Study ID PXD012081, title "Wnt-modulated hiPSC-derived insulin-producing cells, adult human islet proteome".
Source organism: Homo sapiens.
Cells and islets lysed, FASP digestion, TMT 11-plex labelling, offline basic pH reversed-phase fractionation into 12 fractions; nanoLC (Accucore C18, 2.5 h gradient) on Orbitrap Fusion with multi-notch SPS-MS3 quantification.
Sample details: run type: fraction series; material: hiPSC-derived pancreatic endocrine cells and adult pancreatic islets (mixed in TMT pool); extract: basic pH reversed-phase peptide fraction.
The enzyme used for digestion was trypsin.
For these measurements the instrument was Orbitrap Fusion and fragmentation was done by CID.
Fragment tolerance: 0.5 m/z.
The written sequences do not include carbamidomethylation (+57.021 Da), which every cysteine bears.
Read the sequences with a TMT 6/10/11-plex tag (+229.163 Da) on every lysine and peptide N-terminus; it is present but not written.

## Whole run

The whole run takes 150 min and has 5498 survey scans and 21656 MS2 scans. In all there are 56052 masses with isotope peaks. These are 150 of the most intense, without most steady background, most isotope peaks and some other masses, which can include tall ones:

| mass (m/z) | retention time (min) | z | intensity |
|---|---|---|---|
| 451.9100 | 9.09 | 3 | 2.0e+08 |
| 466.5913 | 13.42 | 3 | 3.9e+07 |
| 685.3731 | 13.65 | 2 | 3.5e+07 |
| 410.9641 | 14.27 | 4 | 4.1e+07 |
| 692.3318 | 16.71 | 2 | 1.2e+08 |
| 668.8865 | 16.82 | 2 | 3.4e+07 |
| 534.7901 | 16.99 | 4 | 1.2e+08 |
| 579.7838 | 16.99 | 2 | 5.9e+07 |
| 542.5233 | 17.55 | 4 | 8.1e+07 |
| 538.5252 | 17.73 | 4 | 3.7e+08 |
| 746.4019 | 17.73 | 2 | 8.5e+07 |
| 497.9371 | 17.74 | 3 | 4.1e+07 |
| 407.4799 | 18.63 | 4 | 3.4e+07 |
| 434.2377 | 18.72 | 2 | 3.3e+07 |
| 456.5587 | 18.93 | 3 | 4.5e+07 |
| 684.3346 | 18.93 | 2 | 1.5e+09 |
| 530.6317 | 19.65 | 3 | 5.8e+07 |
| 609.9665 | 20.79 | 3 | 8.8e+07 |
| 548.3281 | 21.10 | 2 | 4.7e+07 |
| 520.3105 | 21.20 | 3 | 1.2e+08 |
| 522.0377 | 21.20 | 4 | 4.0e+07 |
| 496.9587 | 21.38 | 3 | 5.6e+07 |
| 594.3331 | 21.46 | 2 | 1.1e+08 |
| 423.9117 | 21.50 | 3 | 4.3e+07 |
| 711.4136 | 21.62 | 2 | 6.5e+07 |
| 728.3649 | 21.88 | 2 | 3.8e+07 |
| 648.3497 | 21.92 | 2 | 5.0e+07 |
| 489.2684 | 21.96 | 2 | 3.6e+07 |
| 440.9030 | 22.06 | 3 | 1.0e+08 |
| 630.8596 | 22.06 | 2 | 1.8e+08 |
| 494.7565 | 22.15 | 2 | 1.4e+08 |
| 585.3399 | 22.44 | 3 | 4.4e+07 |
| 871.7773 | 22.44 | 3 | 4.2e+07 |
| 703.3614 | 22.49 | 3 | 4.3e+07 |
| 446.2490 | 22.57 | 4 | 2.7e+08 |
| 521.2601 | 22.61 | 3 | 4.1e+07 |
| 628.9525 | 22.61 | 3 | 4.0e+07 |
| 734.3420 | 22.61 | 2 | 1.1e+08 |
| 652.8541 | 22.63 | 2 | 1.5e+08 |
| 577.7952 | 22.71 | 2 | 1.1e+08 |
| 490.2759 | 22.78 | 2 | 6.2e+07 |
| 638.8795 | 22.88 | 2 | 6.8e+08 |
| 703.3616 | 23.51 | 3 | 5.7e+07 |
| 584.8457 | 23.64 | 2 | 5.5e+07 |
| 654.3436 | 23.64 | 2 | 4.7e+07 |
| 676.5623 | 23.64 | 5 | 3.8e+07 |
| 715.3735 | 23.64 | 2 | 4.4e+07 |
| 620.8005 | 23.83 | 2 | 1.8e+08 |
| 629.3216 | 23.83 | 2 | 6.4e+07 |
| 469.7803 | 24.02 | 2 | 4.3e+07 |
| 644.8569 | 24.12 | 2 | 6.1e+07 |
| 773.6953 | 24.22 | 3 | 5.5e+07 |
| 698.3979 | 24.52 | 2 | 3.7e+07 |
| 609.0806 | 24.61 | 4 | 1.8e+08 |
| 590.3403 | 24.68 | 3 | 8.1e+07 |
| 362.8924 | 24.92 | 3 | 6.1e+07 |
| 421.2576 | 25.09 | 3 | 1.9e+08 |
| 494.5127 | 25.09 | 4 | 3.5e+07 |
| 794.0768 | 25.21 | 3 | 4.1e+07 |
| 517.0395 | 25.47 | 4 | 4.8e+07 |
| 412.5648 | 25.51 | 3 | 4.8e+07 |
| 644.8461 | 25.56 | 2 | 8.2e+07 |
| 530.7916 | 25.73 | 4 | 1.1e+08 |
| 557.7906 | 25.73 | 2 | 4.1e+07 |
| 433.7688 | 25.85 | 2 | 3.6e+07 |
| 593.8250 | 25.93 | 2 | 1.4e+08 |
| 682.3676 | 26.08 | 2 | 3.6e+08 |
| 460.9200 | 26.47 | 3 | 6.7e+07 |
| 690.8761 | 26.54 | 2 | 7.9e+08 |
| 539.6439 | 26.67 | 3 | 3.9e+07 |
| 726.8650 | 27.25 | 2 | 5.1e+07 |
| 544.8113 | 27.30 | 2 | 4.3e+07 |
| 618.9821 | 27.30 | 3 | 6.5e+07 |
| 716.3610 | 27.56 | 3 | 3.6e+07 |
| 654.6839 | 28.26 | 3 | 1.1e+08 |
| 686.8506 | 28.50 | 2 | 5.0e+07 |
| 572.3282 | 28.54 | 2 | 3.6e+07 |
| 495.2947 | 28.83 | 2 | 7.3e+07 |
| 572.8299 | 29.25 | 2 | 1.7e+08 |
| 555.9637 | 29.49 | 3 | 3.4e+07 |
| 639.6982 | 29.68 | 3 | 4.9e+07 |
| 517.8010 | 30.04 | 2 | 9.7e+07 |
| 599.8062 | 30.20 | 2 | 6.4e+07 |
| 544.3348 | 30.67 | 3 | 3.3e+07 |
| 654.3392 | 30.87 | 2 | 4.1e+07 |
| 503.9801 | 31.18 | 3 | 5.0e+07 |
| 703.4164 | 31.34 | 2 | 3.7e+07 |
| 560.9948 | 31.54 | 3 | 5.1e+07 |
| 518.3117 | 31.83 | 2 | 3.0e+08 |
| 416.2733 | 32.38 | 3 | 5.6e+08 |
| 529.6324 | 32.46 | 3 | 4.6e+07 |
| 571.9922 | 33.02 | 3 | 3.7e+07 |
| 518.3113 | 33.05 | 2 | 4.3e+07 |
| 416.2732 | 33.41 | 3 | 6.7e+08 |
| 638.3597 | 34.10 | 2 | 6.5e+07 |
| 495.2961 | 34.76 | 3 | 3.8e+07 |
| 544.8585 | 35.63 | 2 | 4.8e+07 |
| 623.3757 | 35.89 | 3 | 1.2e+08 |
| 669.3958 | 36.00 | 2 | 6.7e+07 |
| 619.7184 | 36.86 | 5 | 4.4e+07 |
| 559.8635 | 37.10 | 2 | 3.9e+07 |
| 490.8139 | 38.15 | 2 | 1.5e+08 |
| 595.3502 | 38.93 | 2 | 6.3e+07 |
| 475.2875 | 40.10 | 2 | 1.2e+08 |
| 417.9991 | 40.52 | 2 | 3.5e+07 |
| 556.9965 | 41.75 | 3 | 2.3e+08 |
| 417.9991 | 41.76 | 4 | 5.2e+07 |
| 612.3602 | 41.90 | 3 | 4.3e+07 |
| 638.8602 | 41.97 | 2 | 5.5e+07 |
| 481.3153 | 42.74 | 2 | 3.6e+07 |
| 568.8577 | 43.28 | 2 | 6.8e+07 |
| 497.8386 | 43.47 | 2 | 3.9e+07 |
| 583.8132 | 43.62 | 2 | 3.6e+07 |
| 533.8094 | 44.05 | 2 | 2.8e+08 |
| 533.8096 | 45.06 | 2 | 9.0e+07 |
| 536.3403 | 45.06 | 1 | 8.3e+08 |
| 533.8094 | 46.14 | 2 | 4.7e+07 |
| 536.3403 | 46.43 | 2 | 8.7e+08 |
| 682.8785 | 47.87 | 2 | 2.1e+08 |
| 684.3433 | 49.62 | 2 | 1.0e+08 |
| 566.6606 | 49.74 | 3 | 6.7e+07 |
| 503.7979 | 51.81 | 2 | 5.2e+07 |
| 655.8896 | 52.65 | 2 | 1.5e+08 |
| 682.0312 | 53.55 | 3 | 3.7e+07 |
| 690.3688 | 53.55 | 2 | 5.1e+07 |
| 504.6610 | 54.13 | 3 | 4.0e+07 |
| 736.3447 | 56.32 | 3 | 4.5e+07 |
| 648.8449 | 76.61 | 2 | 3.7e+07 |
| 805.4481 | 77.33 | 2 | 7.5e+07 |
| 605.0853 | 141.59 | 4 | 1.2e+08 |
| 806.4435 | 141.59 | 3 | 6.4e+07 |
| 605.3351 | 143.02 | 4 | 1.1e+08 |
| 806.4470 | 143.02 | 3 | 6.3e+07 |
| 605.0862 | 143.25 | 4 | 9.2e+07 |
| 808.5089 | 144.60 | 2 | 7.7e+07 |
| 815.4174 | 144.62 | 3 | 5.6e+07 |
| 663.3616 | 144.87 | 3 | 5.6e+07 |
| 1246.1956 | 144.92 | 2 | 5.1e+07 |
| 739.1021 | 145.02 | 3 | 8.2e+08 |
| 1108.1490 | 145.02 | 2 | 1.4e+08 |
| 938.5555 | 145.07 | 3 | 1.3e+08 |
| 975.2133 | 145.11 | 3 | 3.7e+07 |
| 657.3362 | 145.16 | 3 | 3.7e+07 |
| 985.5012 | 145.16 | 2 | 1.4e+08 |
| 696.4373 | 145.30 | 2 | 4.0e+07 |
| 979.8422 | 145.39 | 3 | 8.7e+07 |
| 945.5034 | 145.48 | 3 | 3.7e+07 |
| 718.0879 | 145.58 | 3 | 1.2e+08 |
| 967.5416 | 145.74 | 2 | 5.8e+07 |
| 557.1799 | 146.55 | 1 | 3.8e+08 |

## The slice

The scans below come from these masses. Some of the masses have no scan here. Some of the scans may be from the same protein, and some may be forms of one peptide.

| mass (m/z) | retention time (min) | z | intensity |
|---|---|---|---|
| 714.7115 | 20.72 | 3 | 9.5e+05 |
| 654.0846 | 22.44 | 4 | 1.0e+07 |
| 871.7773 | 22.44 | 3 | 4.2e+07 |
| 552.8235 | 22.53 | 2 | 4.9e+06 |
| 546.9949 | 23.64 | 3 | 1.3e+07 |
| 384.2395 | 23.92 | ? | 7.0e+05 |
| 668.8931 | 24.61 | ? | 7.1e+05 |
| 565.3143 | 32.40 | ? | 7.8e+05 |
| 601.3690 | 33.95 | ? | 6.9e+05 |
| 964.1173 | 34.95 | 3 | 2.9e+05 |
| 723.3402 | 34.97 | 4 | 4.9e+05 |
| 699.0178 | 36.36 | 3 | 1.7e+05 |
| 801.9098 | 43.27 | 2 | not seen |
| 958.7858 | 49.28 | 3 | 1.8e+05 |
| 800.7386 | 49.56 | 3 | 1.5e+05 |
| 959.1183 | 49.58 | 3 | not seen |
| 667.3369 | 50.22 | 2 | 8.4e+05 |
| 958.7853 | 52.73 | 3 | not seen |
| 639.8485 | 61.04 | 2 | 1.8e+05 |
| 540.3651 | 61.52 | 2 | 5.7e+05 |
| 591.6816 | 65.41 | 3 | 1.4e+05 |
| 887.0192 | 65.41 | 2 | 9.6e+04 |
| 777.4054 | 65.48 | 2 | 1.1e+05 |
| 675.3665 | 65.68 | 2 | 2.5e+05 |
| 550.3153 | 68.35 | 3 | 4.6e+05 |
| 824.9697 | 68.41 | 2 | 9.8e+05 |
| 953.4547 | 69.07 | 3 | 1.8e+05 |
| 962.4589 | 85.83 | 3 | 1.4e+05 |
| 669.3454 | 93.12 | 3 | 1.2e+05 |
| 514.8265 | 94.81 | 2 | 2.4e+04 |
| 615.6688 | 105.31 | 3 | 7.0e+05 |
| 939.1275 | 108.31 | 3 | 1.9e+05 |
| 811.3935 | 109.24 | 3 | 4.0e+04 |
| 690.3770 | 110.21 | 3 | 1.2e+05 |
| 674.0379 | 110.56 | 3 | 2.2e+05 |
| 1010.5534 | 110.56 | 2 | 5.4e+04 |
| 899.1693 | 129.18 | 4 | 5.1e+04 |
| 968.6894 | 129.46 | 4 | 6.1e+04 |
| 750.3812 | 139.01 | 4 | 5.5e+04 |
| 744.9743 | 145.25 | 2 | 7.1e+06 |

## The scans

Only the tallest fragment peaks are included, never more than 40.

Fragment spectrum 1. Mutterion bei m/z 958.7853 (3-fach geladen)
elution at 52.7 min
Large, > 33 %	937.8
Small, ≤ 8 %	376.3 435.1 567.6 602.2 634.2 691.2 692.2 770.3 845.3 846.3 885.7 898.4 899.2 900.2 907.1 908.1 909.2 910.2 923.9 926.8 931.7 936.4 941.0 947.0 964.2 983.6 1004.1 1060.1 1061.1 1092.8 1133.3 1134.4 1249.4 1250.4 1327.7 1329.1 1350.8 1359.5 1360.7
Assigned peaks:
909.2: y5
1092.8: y14^2
691.2: b4
1061.1: b7 +LCP
983.6: b13^2
692.2: b4 iso1
910.2: y5 iso1
Interpretation: ECGDLCPGTMEEKPM[Oxidation]CEK, 90%

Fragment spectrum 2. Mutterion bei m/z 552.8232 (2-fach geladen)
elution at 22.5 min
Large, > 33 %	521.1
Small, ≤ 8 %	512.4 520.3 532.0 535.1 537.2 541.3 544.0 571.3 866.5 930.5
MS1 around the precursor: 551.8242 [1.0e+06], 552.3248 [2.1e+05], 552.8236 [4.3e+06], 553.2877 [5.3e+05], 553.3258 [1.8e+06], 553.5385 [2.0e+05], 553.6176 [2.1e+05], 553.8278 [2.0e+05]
Assigned peaks:
930.5: b6
544.0: parent-H2O^2
Interpretation: QQIM[Oxidation]ALR, 60%; else something unlisted, 40%

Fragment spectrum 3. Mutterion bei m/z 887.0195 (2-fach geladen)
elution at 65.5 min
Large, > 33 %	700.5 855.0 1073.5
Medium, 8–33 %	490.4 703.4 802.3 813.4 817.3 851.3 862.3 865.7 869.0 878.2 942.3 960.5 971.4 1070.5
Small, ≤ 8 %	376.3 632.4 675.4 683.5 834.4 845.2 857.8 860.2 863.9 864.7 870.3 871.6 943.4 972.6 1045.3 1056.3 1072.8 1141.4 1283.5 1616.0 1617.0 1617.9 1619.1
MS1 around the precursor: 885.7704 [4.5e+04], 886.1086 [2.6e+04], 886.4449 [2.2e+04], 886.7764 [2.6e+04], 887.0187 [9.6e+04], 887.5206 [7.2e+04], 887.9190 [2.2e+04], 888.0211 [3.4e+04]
Assigned peaks:
376.3: y1 +K
490.4: y2 +N
700.5: y4 +PI
813.4: y5 +I
971.4: y7 +SA
1070.5: y8 +V
632.4: b4
703.4: b5 +A
802.3: b6 +V
960.5: b8 +SA
1073.5: b9 +I
1283.5: b11 +PI
683.5: y4-NH3
942.3: b8-H2O
675.4: a5
878.2: parent-H2O^2
Interpretation: SNSNAVSAIPINK, 99%

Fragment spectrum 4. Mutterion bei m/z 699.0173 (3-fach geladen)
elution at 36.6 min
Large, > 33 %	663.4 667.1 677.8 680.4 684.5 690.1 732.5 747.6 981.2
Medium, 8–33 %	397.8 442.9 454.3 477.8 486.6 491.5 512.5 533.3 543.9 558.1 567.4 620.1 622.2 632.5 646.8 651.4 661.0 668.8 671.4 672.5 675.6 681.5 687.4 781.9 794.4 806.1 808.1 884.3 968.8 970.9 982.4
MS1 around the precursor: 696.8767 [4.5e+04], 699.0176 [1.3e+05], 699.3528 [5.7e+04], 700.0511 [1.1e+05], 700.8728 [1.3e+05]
Assigned peaks:
533.3: y5
632.5: y6 +V
747.6: y7 +D
442.9: y8^2 +H
491.5: y9^2 +P
651.4: y11^2 +CC
454.3: b2 +SH
567.4: b3 +L
680.4: b4 +L
794.4: b5 +N
397.8: b5^2
477.8: b6^2 +C
732.5: b10^2
781.9: b11^2 +V
681.5: b4 iso1
Interpretation: SHLLNCCPHDVLSGTR, 99%

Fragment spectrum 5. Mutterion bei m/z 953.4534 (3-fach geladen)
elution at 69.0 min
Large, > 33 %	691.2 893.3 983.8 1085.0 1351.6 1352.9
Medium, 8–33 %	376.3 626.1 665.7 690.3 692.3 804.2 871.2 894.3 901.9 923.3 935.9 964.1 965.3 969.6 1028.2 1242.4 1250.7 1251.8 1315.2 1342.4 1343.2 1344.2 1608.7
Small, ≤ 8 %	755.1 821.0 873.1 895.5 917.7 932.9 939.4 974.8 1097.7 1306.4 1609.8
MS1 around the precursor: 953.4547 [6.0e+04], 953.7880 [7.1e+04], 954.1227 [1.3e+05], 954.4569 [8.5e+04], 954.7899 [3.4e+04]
Against scan 1, the neutral mass is about 16.00 Da lighter. Recurring here: that scan's b4 and b13^2. Shifted by that mass, divided by the ion's charge: that scan's y5 to 893.3, y14^2 to 1085.0.
Assigned peaks:
376.3: y1 +K
893.3: y5
626.1: y6^2 +K
690.3: y7^2 +E
755.1: y8^2 +E
871.2: y10^2 +TM
1028.2: y13^2 +CPG
1085.0: y14^2 +L
691.2: b4
804.2: b5 +L
964.1: b6 +C
1608.7: b12
983.8: b13^2 +K
1097.7: b15^2 +PM
1242.4: b17^2 or y17-NH3^2
1250.7: y6 or y17^2
692.3: b4 iso1
894.3: y5 iso1
965.3: b6 iso1
1609.8: b12 iso1
Interpretation: ECGDLCPGTMEEKPMCEK, 99%

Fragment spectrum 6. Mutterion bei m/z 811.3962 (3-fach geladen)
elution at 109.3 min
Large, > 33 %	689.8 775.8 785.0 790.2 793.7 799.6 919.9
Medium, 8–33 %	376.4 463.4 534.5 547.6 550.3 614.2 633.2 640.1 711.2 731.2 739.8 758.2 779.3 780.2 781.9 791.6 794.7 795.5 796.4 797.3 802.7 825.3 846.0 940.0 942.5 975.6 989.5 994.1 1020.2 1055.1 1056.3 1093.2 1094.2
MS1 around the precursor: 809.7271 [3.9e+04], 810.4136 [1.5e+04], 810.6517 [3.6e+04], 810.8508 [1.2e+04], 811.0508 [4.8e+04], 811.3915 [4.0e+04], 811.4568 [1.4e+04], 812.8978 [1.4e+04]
Assigned peaks:
376.4: y1 +K
463.4: y2 +S
550.3: y3 +S
825.3: y5 +DC
711.2: b4
640.1: b9^2
689.8: b10^2 +V
739.8: b11^2 +T
795.5: b12-H2O^2
Interpretation: SCFSPWVGQVTEDCSSK, 99%

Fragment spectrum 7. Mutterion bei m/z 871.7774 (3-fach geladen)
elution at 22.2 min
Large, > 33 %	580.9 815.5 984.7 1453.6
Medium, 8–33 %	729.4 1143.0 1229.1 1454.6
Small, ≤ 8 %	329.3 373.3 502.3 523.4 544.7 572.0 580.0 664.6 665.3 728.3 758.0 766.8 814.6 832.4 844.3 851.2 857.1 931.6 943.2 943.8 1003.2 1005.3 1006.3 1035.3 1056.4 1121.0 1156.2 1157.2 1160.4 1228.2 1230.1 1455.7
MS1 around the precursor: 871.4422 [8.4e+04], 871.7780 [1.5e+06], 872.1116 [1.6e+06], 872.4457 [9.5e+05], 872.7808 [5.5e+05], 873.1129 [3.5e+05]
Assigned peaks:
373.3: y3 +TPR
502.3: y4 +E
728.3: y6 +PE
984.7: y9 +GAQ
1453.6: y14
1035.3: y18^2
1143.0: y20^2 +SQ
329.3: b1 +V
523.4: b6^2
580.9: b7^2 +D
729.4: b10^2 +PAE
758.0: b11^2 +G
815.5: b12^2 +D
1056.4: b17^2
1121.0: b18^2 +E
1454.6: y14 iso1
Interpretation: VSQGSKDPAEGDGAQPEETPR, 99%

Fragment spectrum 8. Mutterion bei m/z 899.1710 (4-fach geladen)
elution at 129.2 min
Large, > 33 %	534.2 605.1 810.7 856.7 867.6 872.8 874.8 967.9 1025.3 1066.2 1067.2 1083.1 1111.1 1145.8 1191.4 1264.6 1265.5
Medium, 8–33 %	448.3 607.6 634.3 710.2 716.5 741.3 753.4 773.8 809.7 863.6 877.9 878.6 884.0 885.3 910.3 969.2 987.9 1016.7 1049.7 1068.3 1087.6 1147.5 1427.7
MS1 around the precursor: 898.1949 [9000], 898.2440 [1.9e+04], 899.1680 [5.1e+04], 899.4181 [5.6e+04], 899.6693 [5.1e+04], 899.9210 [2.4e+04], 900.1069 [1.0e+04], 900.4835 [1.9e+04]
Assigned peaks: nothing assigned
Interpretation: not identified

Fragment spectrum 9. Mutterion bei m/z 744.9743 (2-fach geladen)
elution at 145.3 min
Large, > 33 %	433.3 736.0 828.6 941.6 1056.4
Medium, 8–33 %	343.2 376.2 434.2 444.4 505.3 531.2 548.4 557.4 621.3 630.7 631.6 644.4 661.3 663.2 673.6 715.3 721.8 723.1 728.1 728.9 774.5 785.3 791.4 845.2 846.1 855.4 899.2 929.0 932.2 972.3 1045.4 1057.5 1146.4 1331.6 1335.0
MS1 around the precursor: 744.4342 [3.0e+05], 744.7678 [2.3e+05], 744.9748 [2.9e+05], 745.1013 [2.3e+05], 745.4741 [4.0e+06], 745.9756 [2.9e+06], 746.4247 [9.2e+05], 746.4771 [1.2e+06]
Assigned peaks:
376.2: y1 +K
433.3: y2 +G
548.4: y3 +D
661.3: y4 +L
774.5: y5 +L
845.2: y6 +A
1045.4: y8 +LS
343.2: b1 +L
444.4: b2 +T
557.4: b3 +L
644.4: b4 +S
715.3: b5 +A
828.6: b6 +L
941.6: b7 +L
1056.4: b8 +D
531.2: y3-NH3
736.0: parent-H2O^2
434.2: y2 iso1
1057.5: b8 iso1
Interpretation: LTLSALLDGK, 50%; else LTLSALIDGK, 50%
These differ only by I and L, which have the same mass.

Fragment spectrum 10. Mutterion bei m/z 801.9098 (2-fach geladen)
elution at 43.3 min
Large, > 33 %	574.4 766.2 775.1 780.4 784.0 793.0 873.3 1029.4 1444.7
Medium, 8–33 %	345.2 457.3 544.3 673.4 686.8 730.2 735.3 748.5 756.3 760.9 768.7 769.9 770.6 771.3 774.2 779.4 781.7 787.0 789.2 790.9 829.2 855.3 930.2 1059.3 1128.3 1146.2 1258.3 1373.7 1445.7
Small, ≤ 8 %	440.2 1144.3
Assigned peaks:
457.3: y4
544.3: y5 +S
730.2: y6 +W
829.2: y7 +V
930.2: y8 +T
1029.4: y9 +V
1144.3: y10 +D
1258.3: y11 +N
345.2: b1 +D
574.4: b3 +ND
673.4: b4 +V
774.2: b5 +T
873.3: b6 +V
1059.3: b7 +W
1146.2: b8 +S
440.2: y4-NH3
756.3: b5-H2O
855.3: b6-H2O
1128.3: b8-H2O
793.0: parent-H2O^2
Interpretation: DNDVTVWSPQGR, 99%

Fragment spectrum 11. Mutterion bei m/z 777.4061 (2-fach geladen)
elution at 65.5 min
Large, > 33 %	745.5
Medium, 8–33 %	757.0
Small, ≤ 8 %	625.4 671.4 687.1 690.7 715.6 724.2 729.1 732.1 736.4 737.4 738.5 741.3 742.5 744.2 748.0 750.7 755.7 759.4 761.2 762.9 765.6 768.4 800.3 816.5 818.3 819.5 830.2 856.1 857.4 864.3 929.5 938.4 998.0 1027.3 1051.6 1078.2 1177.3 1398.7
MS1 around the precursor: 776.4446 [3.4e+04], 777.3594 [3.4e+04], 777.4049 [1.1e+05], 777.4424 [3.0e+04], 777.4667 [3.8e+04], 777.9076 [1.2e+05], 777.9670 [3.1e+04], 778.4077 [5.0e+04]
Assigned peaks:
864.3: b5
768.4: parent-H2O^2
Interpretation: M[Oxidation]VCVEYPGVVR, 90%

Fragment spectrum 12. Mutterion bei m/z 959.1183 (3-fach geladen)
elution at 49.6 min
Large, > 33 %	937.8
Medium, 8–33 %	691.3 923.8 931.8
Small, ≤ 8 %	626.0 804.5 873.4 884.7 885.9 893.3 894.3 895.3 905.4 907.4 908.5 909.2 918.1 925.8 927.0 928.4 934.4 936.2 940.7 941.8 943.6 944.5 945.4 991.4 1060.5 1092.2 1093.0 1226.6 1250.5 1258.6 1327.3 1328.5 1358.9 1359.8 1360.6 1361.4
Assigned peaks:
893.3: y5
626.0: y6^2 +K
1093.0: y14^2
691.3: b4 or y13^3
894.3: y5 iso1
Interpretation: ECGDLCPGTM[Oxidation]EEKPMCEK at M+1, 35%; else ECGDLCP[Oxidation]GTMEEKPMCEK at M+1, 30%; else something unlisted, 35%
These differ only in where the modification sits.

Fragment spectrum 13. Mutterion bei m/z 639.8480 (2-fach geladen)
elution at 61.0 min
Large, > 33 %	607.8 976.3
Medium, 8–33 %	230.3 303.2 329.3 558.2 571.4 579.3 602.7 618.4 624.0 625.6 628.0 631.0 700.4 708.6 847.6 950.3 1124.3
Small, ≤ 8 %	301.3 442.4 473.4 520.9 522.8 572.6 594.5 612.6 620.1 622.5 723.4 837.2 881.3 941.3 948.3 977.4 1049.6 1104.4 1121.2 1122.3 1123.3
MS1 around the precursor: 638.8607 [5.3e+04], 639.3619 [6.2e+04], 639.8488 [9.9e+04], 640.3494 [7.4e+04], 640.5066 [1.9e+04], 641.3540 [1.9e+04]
Assigned peaks:
303.2: y2 +QR
579.3: y4 +FE
708.6: y5 +E
837.2: y6 +E
950.3: y7 +L
329.3: b1 +V
442.4: b2 +L
571.4: b3 +E
700.4: b4 +E
847.6: b5 +F
976.3: b6 +E
301.3: a1
631.0: parent-H2O^2
572.6: b3 iso1
977.4: b6 iso1
Interpretation: VLEEFEQR, 99%

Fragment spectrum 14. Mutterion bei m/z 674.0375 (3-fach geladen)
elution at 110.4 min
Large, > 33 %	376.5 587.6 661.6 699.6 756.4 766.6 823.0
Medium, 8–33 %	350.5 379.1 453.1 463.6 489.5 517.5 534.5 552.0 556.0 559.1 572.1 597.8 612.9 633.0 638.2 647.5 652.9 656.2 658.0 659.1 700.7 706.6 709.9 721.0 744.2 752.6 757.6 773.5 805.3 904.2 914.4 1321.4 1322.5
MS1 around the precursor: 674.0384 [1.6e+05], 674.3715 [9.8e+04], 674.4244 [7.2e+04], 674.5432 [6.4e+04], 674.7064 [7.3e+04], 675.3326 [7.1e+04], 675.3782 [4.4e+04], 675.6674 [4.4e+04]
Assigned peaks:
376.5: y1 +K
489.5: y2 +L
699.6: y4 +PL
350.5: y4^2
756.4: y5 +G
379.1: y5^2
559.1: y8^2 +ECA
805.3: b5
517.5: b7^2 +VE
633.0: b9^2 +CA
661.6: b10^2 +G
709.9: b11^2 +P
766.6: b12^2 +L
823.0: b13^2 +L
700.7: y4 iso1
757.6: y5 iso1
Interpretation: CSQSLVECAGPLLK, 90%

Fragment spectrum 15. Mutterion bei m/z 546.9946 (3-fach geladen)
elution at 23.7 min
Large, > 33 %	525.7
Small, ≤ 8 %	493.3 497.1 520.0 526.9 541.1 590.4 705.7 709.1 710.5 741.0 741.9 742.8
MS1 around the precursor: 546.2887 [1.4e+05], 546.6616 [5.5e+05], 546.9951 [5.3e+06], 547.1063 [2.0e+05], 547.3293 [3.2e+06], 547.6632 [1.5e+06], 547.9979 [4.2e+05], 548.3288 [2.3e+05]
Assigned peaks:
590.4: y3 +TLK
525.7: b5^2
541.1: parent-H2O^3
Interpretation: AKM[Oxidation]EDTLK, 70%; else something unlisted, 30%

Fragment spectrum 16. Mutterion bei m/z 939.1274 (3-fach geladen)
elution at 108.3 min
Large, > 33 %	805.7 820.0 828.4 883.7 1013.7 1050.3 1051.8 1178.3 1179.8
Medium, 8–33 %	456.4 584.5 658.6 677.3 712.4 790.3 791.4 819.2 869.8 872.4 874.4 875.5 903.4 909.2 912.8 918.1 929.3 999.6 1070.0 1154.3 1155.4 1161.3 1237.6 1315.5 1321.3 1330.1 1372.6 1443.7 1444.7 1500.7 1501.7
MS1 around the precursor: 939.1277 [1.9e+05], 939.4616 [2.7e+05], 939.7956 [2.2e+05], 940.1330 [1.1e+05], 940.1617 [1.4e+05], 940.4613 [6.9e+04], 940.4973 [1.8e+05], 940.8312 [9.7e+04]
Assigned peaks:
677.3: y5
790.3: y6 +L
1050.3: y8 +LF
658.6: y10^2 +HQ
1372.6: y11 +G
1501.7: y12 +E
456.4: b2 +LL
584.5: b3 +Q
712.4: b4 +Q
872.4: b5 +C
929.3: b6 +G
1443.7: b10
1500.7: b11 +G
883.7: b13^2 +HQ
1013.7: b15^2 +LF
1070.0: b16^2 +L
1321.3: b20^2
874.4: b13-H2O^2
819.2: b12^2 or y20-H2O^3
791.4: y6 iso1
1444.7: b10 iso1
Interpretation: LLQQCGPQCEGHQLFLCNVER, 99%

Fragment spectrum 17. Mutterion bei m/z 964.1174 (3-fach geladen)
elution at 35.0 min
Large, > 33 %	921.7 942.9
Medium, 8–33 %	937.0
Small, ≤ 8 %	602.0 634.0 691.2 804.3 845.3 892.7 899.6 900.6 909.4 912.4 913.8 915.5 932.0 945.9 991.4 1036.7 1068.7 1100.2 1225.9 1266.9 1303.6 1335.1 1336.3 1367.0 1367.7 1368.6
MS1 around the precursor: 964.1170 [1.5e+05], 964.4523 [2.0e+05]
Compared with scan 1, the neutral mass is about 16.00 Da heavier. Shared peaks include scan 1's b4 and y5. Shifted by that mass, divided by the ion's charge: that scan's b13^2 to 991.4.
Assigned peaks:
909.4: y5
915.5: y11^2
691.2: b4
991.4: b13^2
Interpretation: ECGDLCPGTM[Oxidation]EEKPM[Oxidation]CEK, 90%

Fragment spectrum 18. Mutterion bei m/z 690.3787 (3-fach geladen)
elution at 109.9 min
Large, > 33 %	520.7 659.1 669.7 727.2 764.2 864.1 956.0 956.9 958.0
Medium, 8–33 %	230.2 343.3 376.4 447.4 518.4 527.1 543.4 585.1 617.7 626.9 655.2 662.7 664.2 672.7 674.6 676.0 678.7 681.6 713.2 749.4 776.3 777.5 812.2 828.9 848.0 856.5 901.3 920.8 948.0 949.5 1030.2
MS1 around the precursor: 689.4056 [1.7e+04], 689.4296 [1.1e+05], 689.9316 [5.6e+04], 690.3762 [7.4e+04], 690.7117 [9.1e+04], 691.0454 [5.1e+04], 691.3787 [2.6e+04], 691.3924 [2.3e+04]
Assigned peaks: nothing assigned
Interpretation: none found

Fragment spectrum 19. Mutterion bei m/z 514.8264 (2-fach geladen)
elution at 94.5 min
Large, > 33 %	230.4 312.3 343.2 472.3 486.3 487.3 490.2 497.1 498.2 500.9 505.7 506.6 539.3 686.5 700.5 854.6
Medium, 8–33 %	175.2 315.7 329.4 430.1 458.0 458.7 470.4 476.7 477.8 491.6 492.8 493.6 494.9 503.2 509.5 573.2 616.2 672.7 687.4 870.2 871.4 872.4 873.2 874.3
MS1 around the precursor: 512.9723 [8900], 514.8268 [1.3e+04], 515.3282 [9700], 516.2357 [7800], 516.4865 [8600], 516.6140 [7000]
Assigned peaks:
175.2: y1 +R
329.4: y3 +PG
539.3: y5 +PL
686.5: y6 +F
343.2: b1 +L
490.2: b2 +F
700.5: b4 +PL
854.6: b6 +PG
472.3: b2-H2O
505.7: parent-H2O^2
687.4: y6 iso1
Interpretation: LFPLPGR, 40%; else something unlisted, 60%

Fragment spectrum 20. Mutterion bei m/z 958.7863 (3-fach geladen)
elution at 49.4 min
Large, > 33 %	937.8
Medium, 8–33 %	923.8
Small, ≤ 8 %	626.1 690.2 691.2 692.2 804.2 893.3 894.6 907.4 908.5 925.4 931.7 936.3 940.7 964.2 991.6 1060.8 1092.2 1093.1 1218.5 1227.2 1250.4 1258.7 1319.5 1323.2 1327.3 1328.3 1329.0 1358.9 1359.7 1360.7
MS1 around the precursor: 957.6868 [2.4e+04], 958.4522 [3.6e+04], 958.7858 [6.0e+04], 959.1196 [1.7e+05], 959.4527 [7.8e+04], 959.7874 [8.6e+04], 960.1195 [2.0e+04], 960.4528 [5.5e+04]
Compared with scan 17, this peptide measures about 15.99 Da lighter. The peaks in common include scan 17's b4 and b13^2. Moved by the same mass: scan 17's y5 to 893.3.
Assigned peaks:
893.3: y5
691.2: b4
991.6: b13^2
692.2: b4 iso1
Interpretation: ECGDLCPGTM[Oxidation]EEKPMCEK, 90%

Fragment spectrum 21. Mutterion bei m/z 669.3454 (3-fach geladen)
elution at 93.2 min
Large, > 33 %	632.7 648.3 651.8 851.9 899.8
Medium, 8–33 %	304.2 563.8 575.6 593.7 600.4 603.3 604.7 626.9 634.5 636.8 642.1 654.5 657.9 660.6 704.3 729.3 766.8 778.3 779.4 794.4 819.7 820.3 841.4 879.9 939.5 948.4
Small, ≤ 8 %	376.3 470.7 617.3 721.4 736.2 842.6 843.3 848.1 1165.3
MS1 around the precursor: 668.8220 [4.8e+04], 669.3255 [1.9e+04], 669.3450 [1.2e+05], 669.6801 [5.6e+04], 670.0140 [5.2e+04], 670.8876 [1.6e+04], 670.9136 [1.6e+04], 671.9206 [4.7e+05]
Assigned peaks:
304.2: y2 +ER
617.3: y5 +VVD
704.3: y6 +S
841.4: y7 +H
939.5: b6
651.8: b9^2 +IIH
794.4: b12^2 +SVV
851.9: b13^2 +D
842.6: y7 iso1
Interpretation: AYNM[Oxidation]VDIIHSVVDER, 90%

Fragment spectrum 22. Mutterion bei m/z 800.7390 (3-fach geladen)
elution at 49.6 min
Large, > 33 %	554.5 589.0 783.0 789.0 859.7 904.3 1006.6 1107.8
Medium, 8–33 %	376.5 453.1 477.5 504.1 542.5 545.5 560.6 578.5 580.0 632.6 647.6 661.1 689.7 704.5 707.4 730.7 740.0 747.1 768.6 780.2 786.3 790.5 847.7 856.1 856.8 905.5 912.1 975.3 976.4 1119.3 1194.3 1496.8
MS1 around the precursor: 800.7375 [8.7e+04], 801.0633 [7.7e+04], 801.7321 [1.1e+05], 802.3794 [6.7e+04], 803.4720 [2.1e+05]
Assigned peaks:
376.5: y1 +K
477.5: y2 +T
578.5: y3 +T
707.4: y4 +E
790.5: y5 +T[Dehydrated]
904.3: y6 +N
453.1: y6^2
647.6: y11^2
730.7: b5
859.7: b6 +E
1006.6: b7 +F
504.1: b7^2
1107.8: b8 +T
554.5: b8^2
1496.8: b13
847.7: b15^2 +NT[Dehydrated]
542.5: b3-H2O
589.0: b9-H2O^2
632.6: b10-H2O^2
661.1: b11-H2O^2
704.5: b12-H2O^2
740.0: b13-H2O^2
912.1: b16^2 or y16-H2O^2
905.5: y6 iso1
Interpretation: SENGLEFTSSGSANT[Dehydrated]ETTK, 45%; else SENGLEFTSSGSANTE[Dehydrated]TTK, 15%; else SENGLEFT[Dehydrated]SSGSANTETTK, 10%; else something unlisted, 30%
These differ only in where the modification sits.

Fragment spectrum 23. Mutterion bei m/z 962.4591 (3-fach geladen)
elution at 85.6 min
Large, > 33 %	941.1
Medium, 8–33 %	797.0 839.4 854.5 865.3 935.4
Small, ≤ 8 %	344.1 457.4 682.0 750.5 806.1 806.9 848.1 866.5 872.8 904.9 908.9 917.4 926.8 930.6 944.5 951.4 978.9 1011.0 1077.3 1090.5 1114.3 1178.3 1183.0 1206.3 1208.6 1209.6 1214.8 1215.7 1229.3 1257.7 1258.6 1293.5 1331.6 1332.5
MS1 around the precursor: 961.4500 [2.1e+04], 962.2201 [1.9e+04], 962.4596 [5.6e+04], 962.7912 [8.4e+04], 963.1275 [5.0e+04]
Assigned peaks:
865.3: y7
1077.3: y9 +PD
797.0: y13^2
854.5: y14^2 +D
1214.8: y20^2
904.9: b13^2
1011.0: b15^2 +PD
944.5: b14-H2O^2
866.5: y7 iso1
Interpretation: NIPQM[Oxidation]SFDDTEREPDQTFSLNR, 90%

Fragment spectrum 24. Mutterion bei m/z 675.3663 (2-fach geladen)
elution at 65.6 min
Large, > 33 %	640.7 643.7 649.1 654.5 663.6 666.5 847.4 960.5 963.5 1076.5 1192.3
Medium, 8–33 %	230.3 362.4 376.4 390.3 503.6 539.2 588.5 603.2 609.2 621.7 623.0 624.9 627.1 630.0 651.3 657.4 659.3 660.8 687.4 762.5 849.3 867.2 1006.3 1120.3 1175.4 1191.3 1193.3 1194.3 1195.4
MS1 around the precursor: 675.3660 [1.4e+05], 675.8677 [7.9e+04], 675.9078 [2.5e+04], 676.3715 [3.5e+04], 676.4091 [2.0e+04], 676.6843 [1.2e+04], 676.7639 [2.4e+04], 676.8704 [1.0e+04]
Assigned peaks:
588.5: y5
687.4: y6 +V
847.4: y7 +C
960.5: y8 +I
390.3: b1 +C
663.6: b3 +IC
762.5: b4 +V
849.3: b5 +S
963.5: b6 +N
1076.5: b7 +I
362.4: a1
666.5: parent-H2O^2
Interpretation: CICVSNIVR, 99%

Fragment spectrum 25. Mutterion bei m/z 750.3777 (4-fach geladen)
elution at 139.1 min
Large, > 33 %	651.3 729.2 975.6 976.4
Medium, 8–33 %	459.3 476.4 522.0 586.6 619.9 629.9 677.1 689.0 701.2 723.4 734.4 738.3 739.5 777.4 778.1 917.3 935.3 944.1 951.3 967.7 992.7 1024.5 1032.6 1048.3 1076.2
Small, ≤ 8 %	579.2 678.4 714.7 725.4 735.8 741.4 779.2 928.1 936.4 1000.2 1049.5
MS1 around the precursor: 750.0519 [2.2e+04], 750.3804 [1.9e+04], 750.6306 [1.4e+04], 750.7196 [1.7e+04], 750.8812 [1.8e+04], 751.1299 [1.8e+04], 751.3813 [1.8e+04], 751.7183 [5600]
Assigned peaks:
725.4: y6
951.3: y8 +PE
976.4: y17^2
651.3: y17^3
1032.6: y18^2 +L
1076.2: y19^2 +S
701.2: b5
935.3: b7 +FS
1048.3: b8 +L
1024.5: b17^2
917.3: b7-H2O
936.4: b7 iso1
Interpretation: SVGLDFSLP[Oxidation]GMEHVYGIPEHADNLR, 65%; else SVGLDFSLPGM[Oxidation]EHVYGIPEHADNLR, 25%
These differ only in where the modification sits.

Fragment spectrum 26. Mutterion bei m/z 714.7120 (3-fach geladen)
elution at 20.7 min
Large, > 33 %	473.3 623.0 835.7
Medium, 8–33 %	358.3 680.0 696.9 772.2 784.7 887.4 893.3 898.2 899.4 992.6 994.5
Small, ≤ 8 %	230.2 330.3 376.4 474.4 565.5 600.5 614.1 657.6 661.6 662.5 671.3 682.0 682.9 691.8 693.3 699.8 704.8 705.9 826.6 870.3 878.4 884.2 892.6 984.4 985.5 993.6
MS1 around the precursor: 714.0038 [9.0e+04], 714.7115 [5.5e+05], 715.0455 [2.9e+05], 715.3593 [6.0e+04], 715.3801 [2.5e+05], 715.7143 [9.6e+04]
Assigned peaks:
600.5: y6
784.7: y8 +PS
898.2: y9 +N
835.7: y14^2
893.3: y15^2 +N[Deamidated]
358.3: b1 +Q
473.3: b2 +N[Deamidated]
565.5: b6^2
623.0: b7^2 +D
680.0: b8^2 +N
772.2: b10^2 +PS
330.3: a1
887.4: b4 or b13^2
474.4: b2 iso1
899.4: y9 iso1
Interpretation: QN[Deamidated]GKLEDNPSSGSPPR, 95%

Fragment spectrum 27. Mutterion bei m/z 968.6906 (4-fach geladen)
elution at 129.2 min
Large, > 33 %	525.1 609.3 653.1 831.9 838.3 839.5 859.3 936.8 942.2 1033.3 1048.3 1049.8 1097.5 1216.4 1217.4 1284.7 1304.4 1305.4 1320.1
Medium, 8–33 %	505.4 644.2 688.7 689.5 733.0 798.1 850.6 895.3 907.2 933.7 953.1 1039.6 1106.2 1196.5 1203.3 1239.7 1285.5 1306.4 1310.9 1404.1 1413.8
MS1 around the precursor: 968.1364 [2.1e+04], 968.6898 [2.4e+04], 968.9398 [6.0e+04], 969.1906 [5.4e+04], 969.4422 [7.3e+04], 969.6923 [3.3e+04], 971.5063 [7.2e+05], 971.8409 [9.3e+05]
Assigned peaks:
505.4: y2 +EK
838.3: y5 +GEF
1216.4: y9
688.7: y10^2 +C
953.1: y15^2
1033.3: y16^2 +C
1284.7: y20^2
1203.3: b8
1304.4: b9 +T
1106.2: b16^2
1239.7: b19-H2O^2
1048.3: y7 or b15^2
839.5: y5 iso1
1217.4: y9 iso1
1305.4: b9 iso1
Interpretation: VCELDENNTPM[Oxidation]CVCQDPTSCPAPIGEFEK, 90%

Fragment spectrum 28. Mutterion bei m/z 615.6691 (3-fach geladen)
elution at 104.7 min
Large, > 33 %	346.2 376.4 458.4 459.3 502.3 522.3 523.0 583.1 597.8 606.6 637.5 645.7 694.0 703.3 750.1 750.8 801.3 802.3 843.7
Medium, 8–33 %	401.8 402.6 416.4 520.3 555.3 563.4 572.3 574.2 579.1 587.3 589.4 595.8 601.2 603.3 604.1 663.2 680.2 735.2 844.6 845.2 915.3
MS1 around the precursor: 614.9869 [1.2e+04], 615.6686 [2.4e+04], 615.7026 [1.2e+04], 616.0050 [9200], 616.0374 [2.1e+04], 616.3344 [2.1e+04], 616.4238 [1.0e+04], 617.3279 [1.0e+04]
Assigned peaks:
346.2: y3 +GNR
459.3: y4 +I
572.3: y5 +I
801.3: y7 +ND
522.3: y9^2 +IE
703.3: b5
802.3: b6 +V
915.3: b7 +I
458.4: b7^2
523.0: b8^2 +E
637.5: b10^2 +ND
694.0: b11^2 +I
750.8: b12^2 +I
555.3: y5-NH3
Interpretation: GDSTIVIENDIIGNR, 99%

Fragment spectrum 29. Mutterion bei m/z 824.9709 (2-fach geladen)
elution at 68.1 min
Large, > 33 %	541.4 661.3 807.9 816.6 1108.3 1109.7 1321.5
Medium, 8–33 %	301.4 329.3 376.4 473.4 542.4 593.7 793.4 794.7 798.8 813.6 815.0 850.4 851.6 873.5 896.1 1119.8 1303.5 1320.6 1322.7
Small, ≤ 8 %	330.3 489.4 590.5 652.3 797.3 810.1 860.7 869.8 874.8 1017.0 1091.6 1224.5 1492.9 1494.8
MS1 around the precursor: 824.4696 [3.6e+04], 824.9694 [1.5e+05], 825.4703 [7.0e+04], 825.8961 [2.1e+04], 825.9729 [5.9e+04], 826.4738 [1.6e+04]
Assigned peaks:
376.4: y1 +K
489.4: y2 +L
590.5: y3 +T
850.4: y5 +PY
1108.3: y8 +GSN
1320.6: y10 +PN[Deamidated]
661.3: y10^2
329.3: b1 +V
541.4: b3 +PN[Deamidated]
896.1: b7
1091.6: y8-NH3
1303.5: y10-NH3
301.4: a1
542.4: b3 iso1
Interpretation: VPN[Deamidated]GSNPYTLK, 95%

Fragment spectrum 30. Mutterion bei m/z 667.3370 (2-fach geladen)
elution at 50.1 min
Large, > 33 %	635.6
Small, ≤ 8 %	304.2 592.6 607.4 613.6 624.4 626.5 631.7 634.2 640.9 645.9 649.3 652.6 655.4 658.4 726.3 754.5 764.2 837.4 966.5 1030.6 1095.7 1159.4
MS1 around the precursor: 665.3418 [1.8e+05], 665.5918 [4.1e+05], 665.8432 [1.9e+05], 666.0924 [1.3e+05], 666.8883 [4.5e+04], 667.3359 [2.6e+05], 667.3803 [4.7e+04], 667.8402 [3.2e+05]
Assigned peaks:
304.2: y2 +ER
607.4: b3 +YLT
754.5: b4 +F
1030.6: b6 +M[Oxidation]E
658.4: parent-H2O^2
Interpretation: YLTFM[Oxidation]EER, 90%

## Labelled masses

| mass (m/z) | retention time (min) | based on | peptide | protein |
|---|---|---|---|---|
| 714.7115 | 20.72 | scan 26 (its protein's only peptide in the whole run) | QN[Deamidated]GKLEDNPSSGSPPR | CTDSPL2 (rests on one peptide) |
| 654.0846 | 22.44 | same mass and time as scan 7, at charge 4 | VSQGSKDPAEGDGAQPEETPR | GANAB |
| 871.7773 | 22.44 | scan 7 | VSQGSKDPAEGDGAQPEETPR | GANAB |
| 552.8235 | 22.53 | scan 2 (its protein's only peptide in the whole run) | QQIM[Oxidation]ALR (uncertain) | GPC6, if the peptide is right (rests on one peptide) |
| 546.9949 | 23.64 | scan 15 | AKM[Oxidation]EDTLK (uncertain) | GARS1, if the peptide is right |
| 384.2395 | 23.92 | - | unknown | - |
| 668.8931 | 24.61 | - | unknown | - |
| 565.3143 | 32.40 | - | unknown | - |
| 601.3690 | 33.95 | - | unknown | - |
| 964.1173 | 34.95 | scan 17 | ECGDLCPGTM[Oxidation]EEKPM[Oxidation]CEK | IGF1R |
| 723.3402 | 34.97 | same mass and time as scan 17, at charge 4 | ECGDLCPGTM[Oxidation]EEKPM[Oxidation]CEK | IGF1R |
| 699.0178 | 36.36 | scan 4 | SHLLNCCPHDVLSGTR | LUC7L2 |
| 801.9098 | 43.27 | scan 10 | DNDVTVWSPQGR | PSMA1 |
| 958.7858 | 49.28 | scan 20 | ECGDLCPGTM[Oxidation]EEKPMCEK | IGF1R |
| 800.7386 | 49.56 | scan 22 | SENGLEFTSSGSANT[Dehydrated]ETTK (only a guess) | VDAC1, if the peptide is right |
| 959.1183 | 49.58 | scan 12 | ECGDLCPGTM[Oxidation]EEKPMCEK at M+1 (only a guess) | IGF1R, if the peptide is right |
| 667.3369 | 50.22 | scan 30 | YLTFM[Oxidation]EER | ARID1B |
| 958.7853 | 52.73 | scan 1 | ECGDLCPGTMEEKPM[Oxidation]CEK | IGF1R |
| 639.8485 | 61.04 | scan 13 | VLEEFEQR | JADE1 |
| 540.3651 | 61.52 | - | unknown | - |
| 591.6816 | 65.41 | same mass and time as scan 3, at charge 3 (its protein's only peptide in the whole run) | SNSNAVSAIPINK | TFAP2A (rests on one peptide) |
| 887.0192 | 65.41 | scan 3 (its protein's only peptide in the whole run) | SNSNAVSAIPINK | TFAP2A (rests on one peptide) |
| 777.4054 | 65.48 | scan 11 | M[Oxidation]VCVEYPGVVR | GTF3C5 |
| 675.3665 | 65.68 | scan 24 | CICVSNIVR | ARID1B |
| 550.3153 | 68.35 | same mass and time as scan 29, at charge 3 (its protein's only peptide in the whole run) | VPN[Deamidated]GSNPYTLK | HNRNPLL (rests on one peptide) |
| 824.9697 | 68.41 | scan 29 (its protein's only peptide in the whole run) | VPN[Deamidated]GSNPYTLK | HNRNPLL (rests on one peptide) |
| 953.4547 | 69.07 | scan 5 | ECGDLCPGTMEEKPMCEK | IGF1R |
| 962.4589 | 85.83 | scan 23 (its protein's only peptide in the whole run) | NIPQM[Oxidation]SFDDTEREPDQTFSLNR | PITHD1 (rests on one peptide) |
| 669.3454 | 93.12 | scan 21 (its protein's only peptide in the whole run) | AYNM[Oxidation]VDIIHSVVDER | PCCB (rests on one peptide) |
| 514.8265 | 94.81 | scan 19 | LFPLPGR (only a guess) | MEGF8, if the peptide is right |
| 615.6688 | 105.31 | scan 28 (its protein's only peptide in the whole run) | GDSTIVIENDIIGNR | FBXO10 (rests on one peptide) |
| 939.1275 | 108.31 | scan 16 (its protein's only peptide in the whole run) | LLQQCGPQCEGHQLFLCNVER | PGAP4 (rests on one peptide) |
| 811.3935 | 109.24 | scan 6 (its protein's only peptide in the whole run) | SCFSPWVGQVTEDCSSK | DSE (rests on one peptide) |
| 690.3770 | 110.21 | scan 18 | unknown | - |
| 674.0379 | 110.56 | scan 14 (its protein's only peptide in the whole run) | CSQSLVECAGPLLK | TTI1 (rests on one peptide) |
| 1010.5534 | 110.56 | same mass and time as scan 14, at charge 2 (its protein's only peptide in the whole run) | CSQSLVECAGPLLK | TTI1 (rests on one peptide) |
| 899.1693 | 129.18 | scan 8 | unknown | - |
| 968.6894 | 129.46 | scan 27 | VCELDENNTPM[Oxidation]CVCQDPTSCPAPIGEFEK | SPARC |
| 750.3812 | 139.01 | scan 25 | SVGLDFSLP[Oxidation]GMEHVYGIPEHADNLR (site uncertain) | GANAB |
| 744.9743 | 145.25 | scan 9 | LTLSALLDGK (I or L uncertain) | VDAC1 (or a close relative) |

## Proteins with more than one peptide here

- Scans 7 and 25: 2 peptides of Neutral alpha-glucosidase AB (GANAB, Q14697). These scans cover residues 186-206 and 243-267 of its 944 residues.
- Scans 24 and 30: 2 peptides of AT-rich interactive domain-containing protein 1B (ARID1B, Q8NFD5). These scans cover residues 1146-1153 and 2015-2023 of its 2319 residues.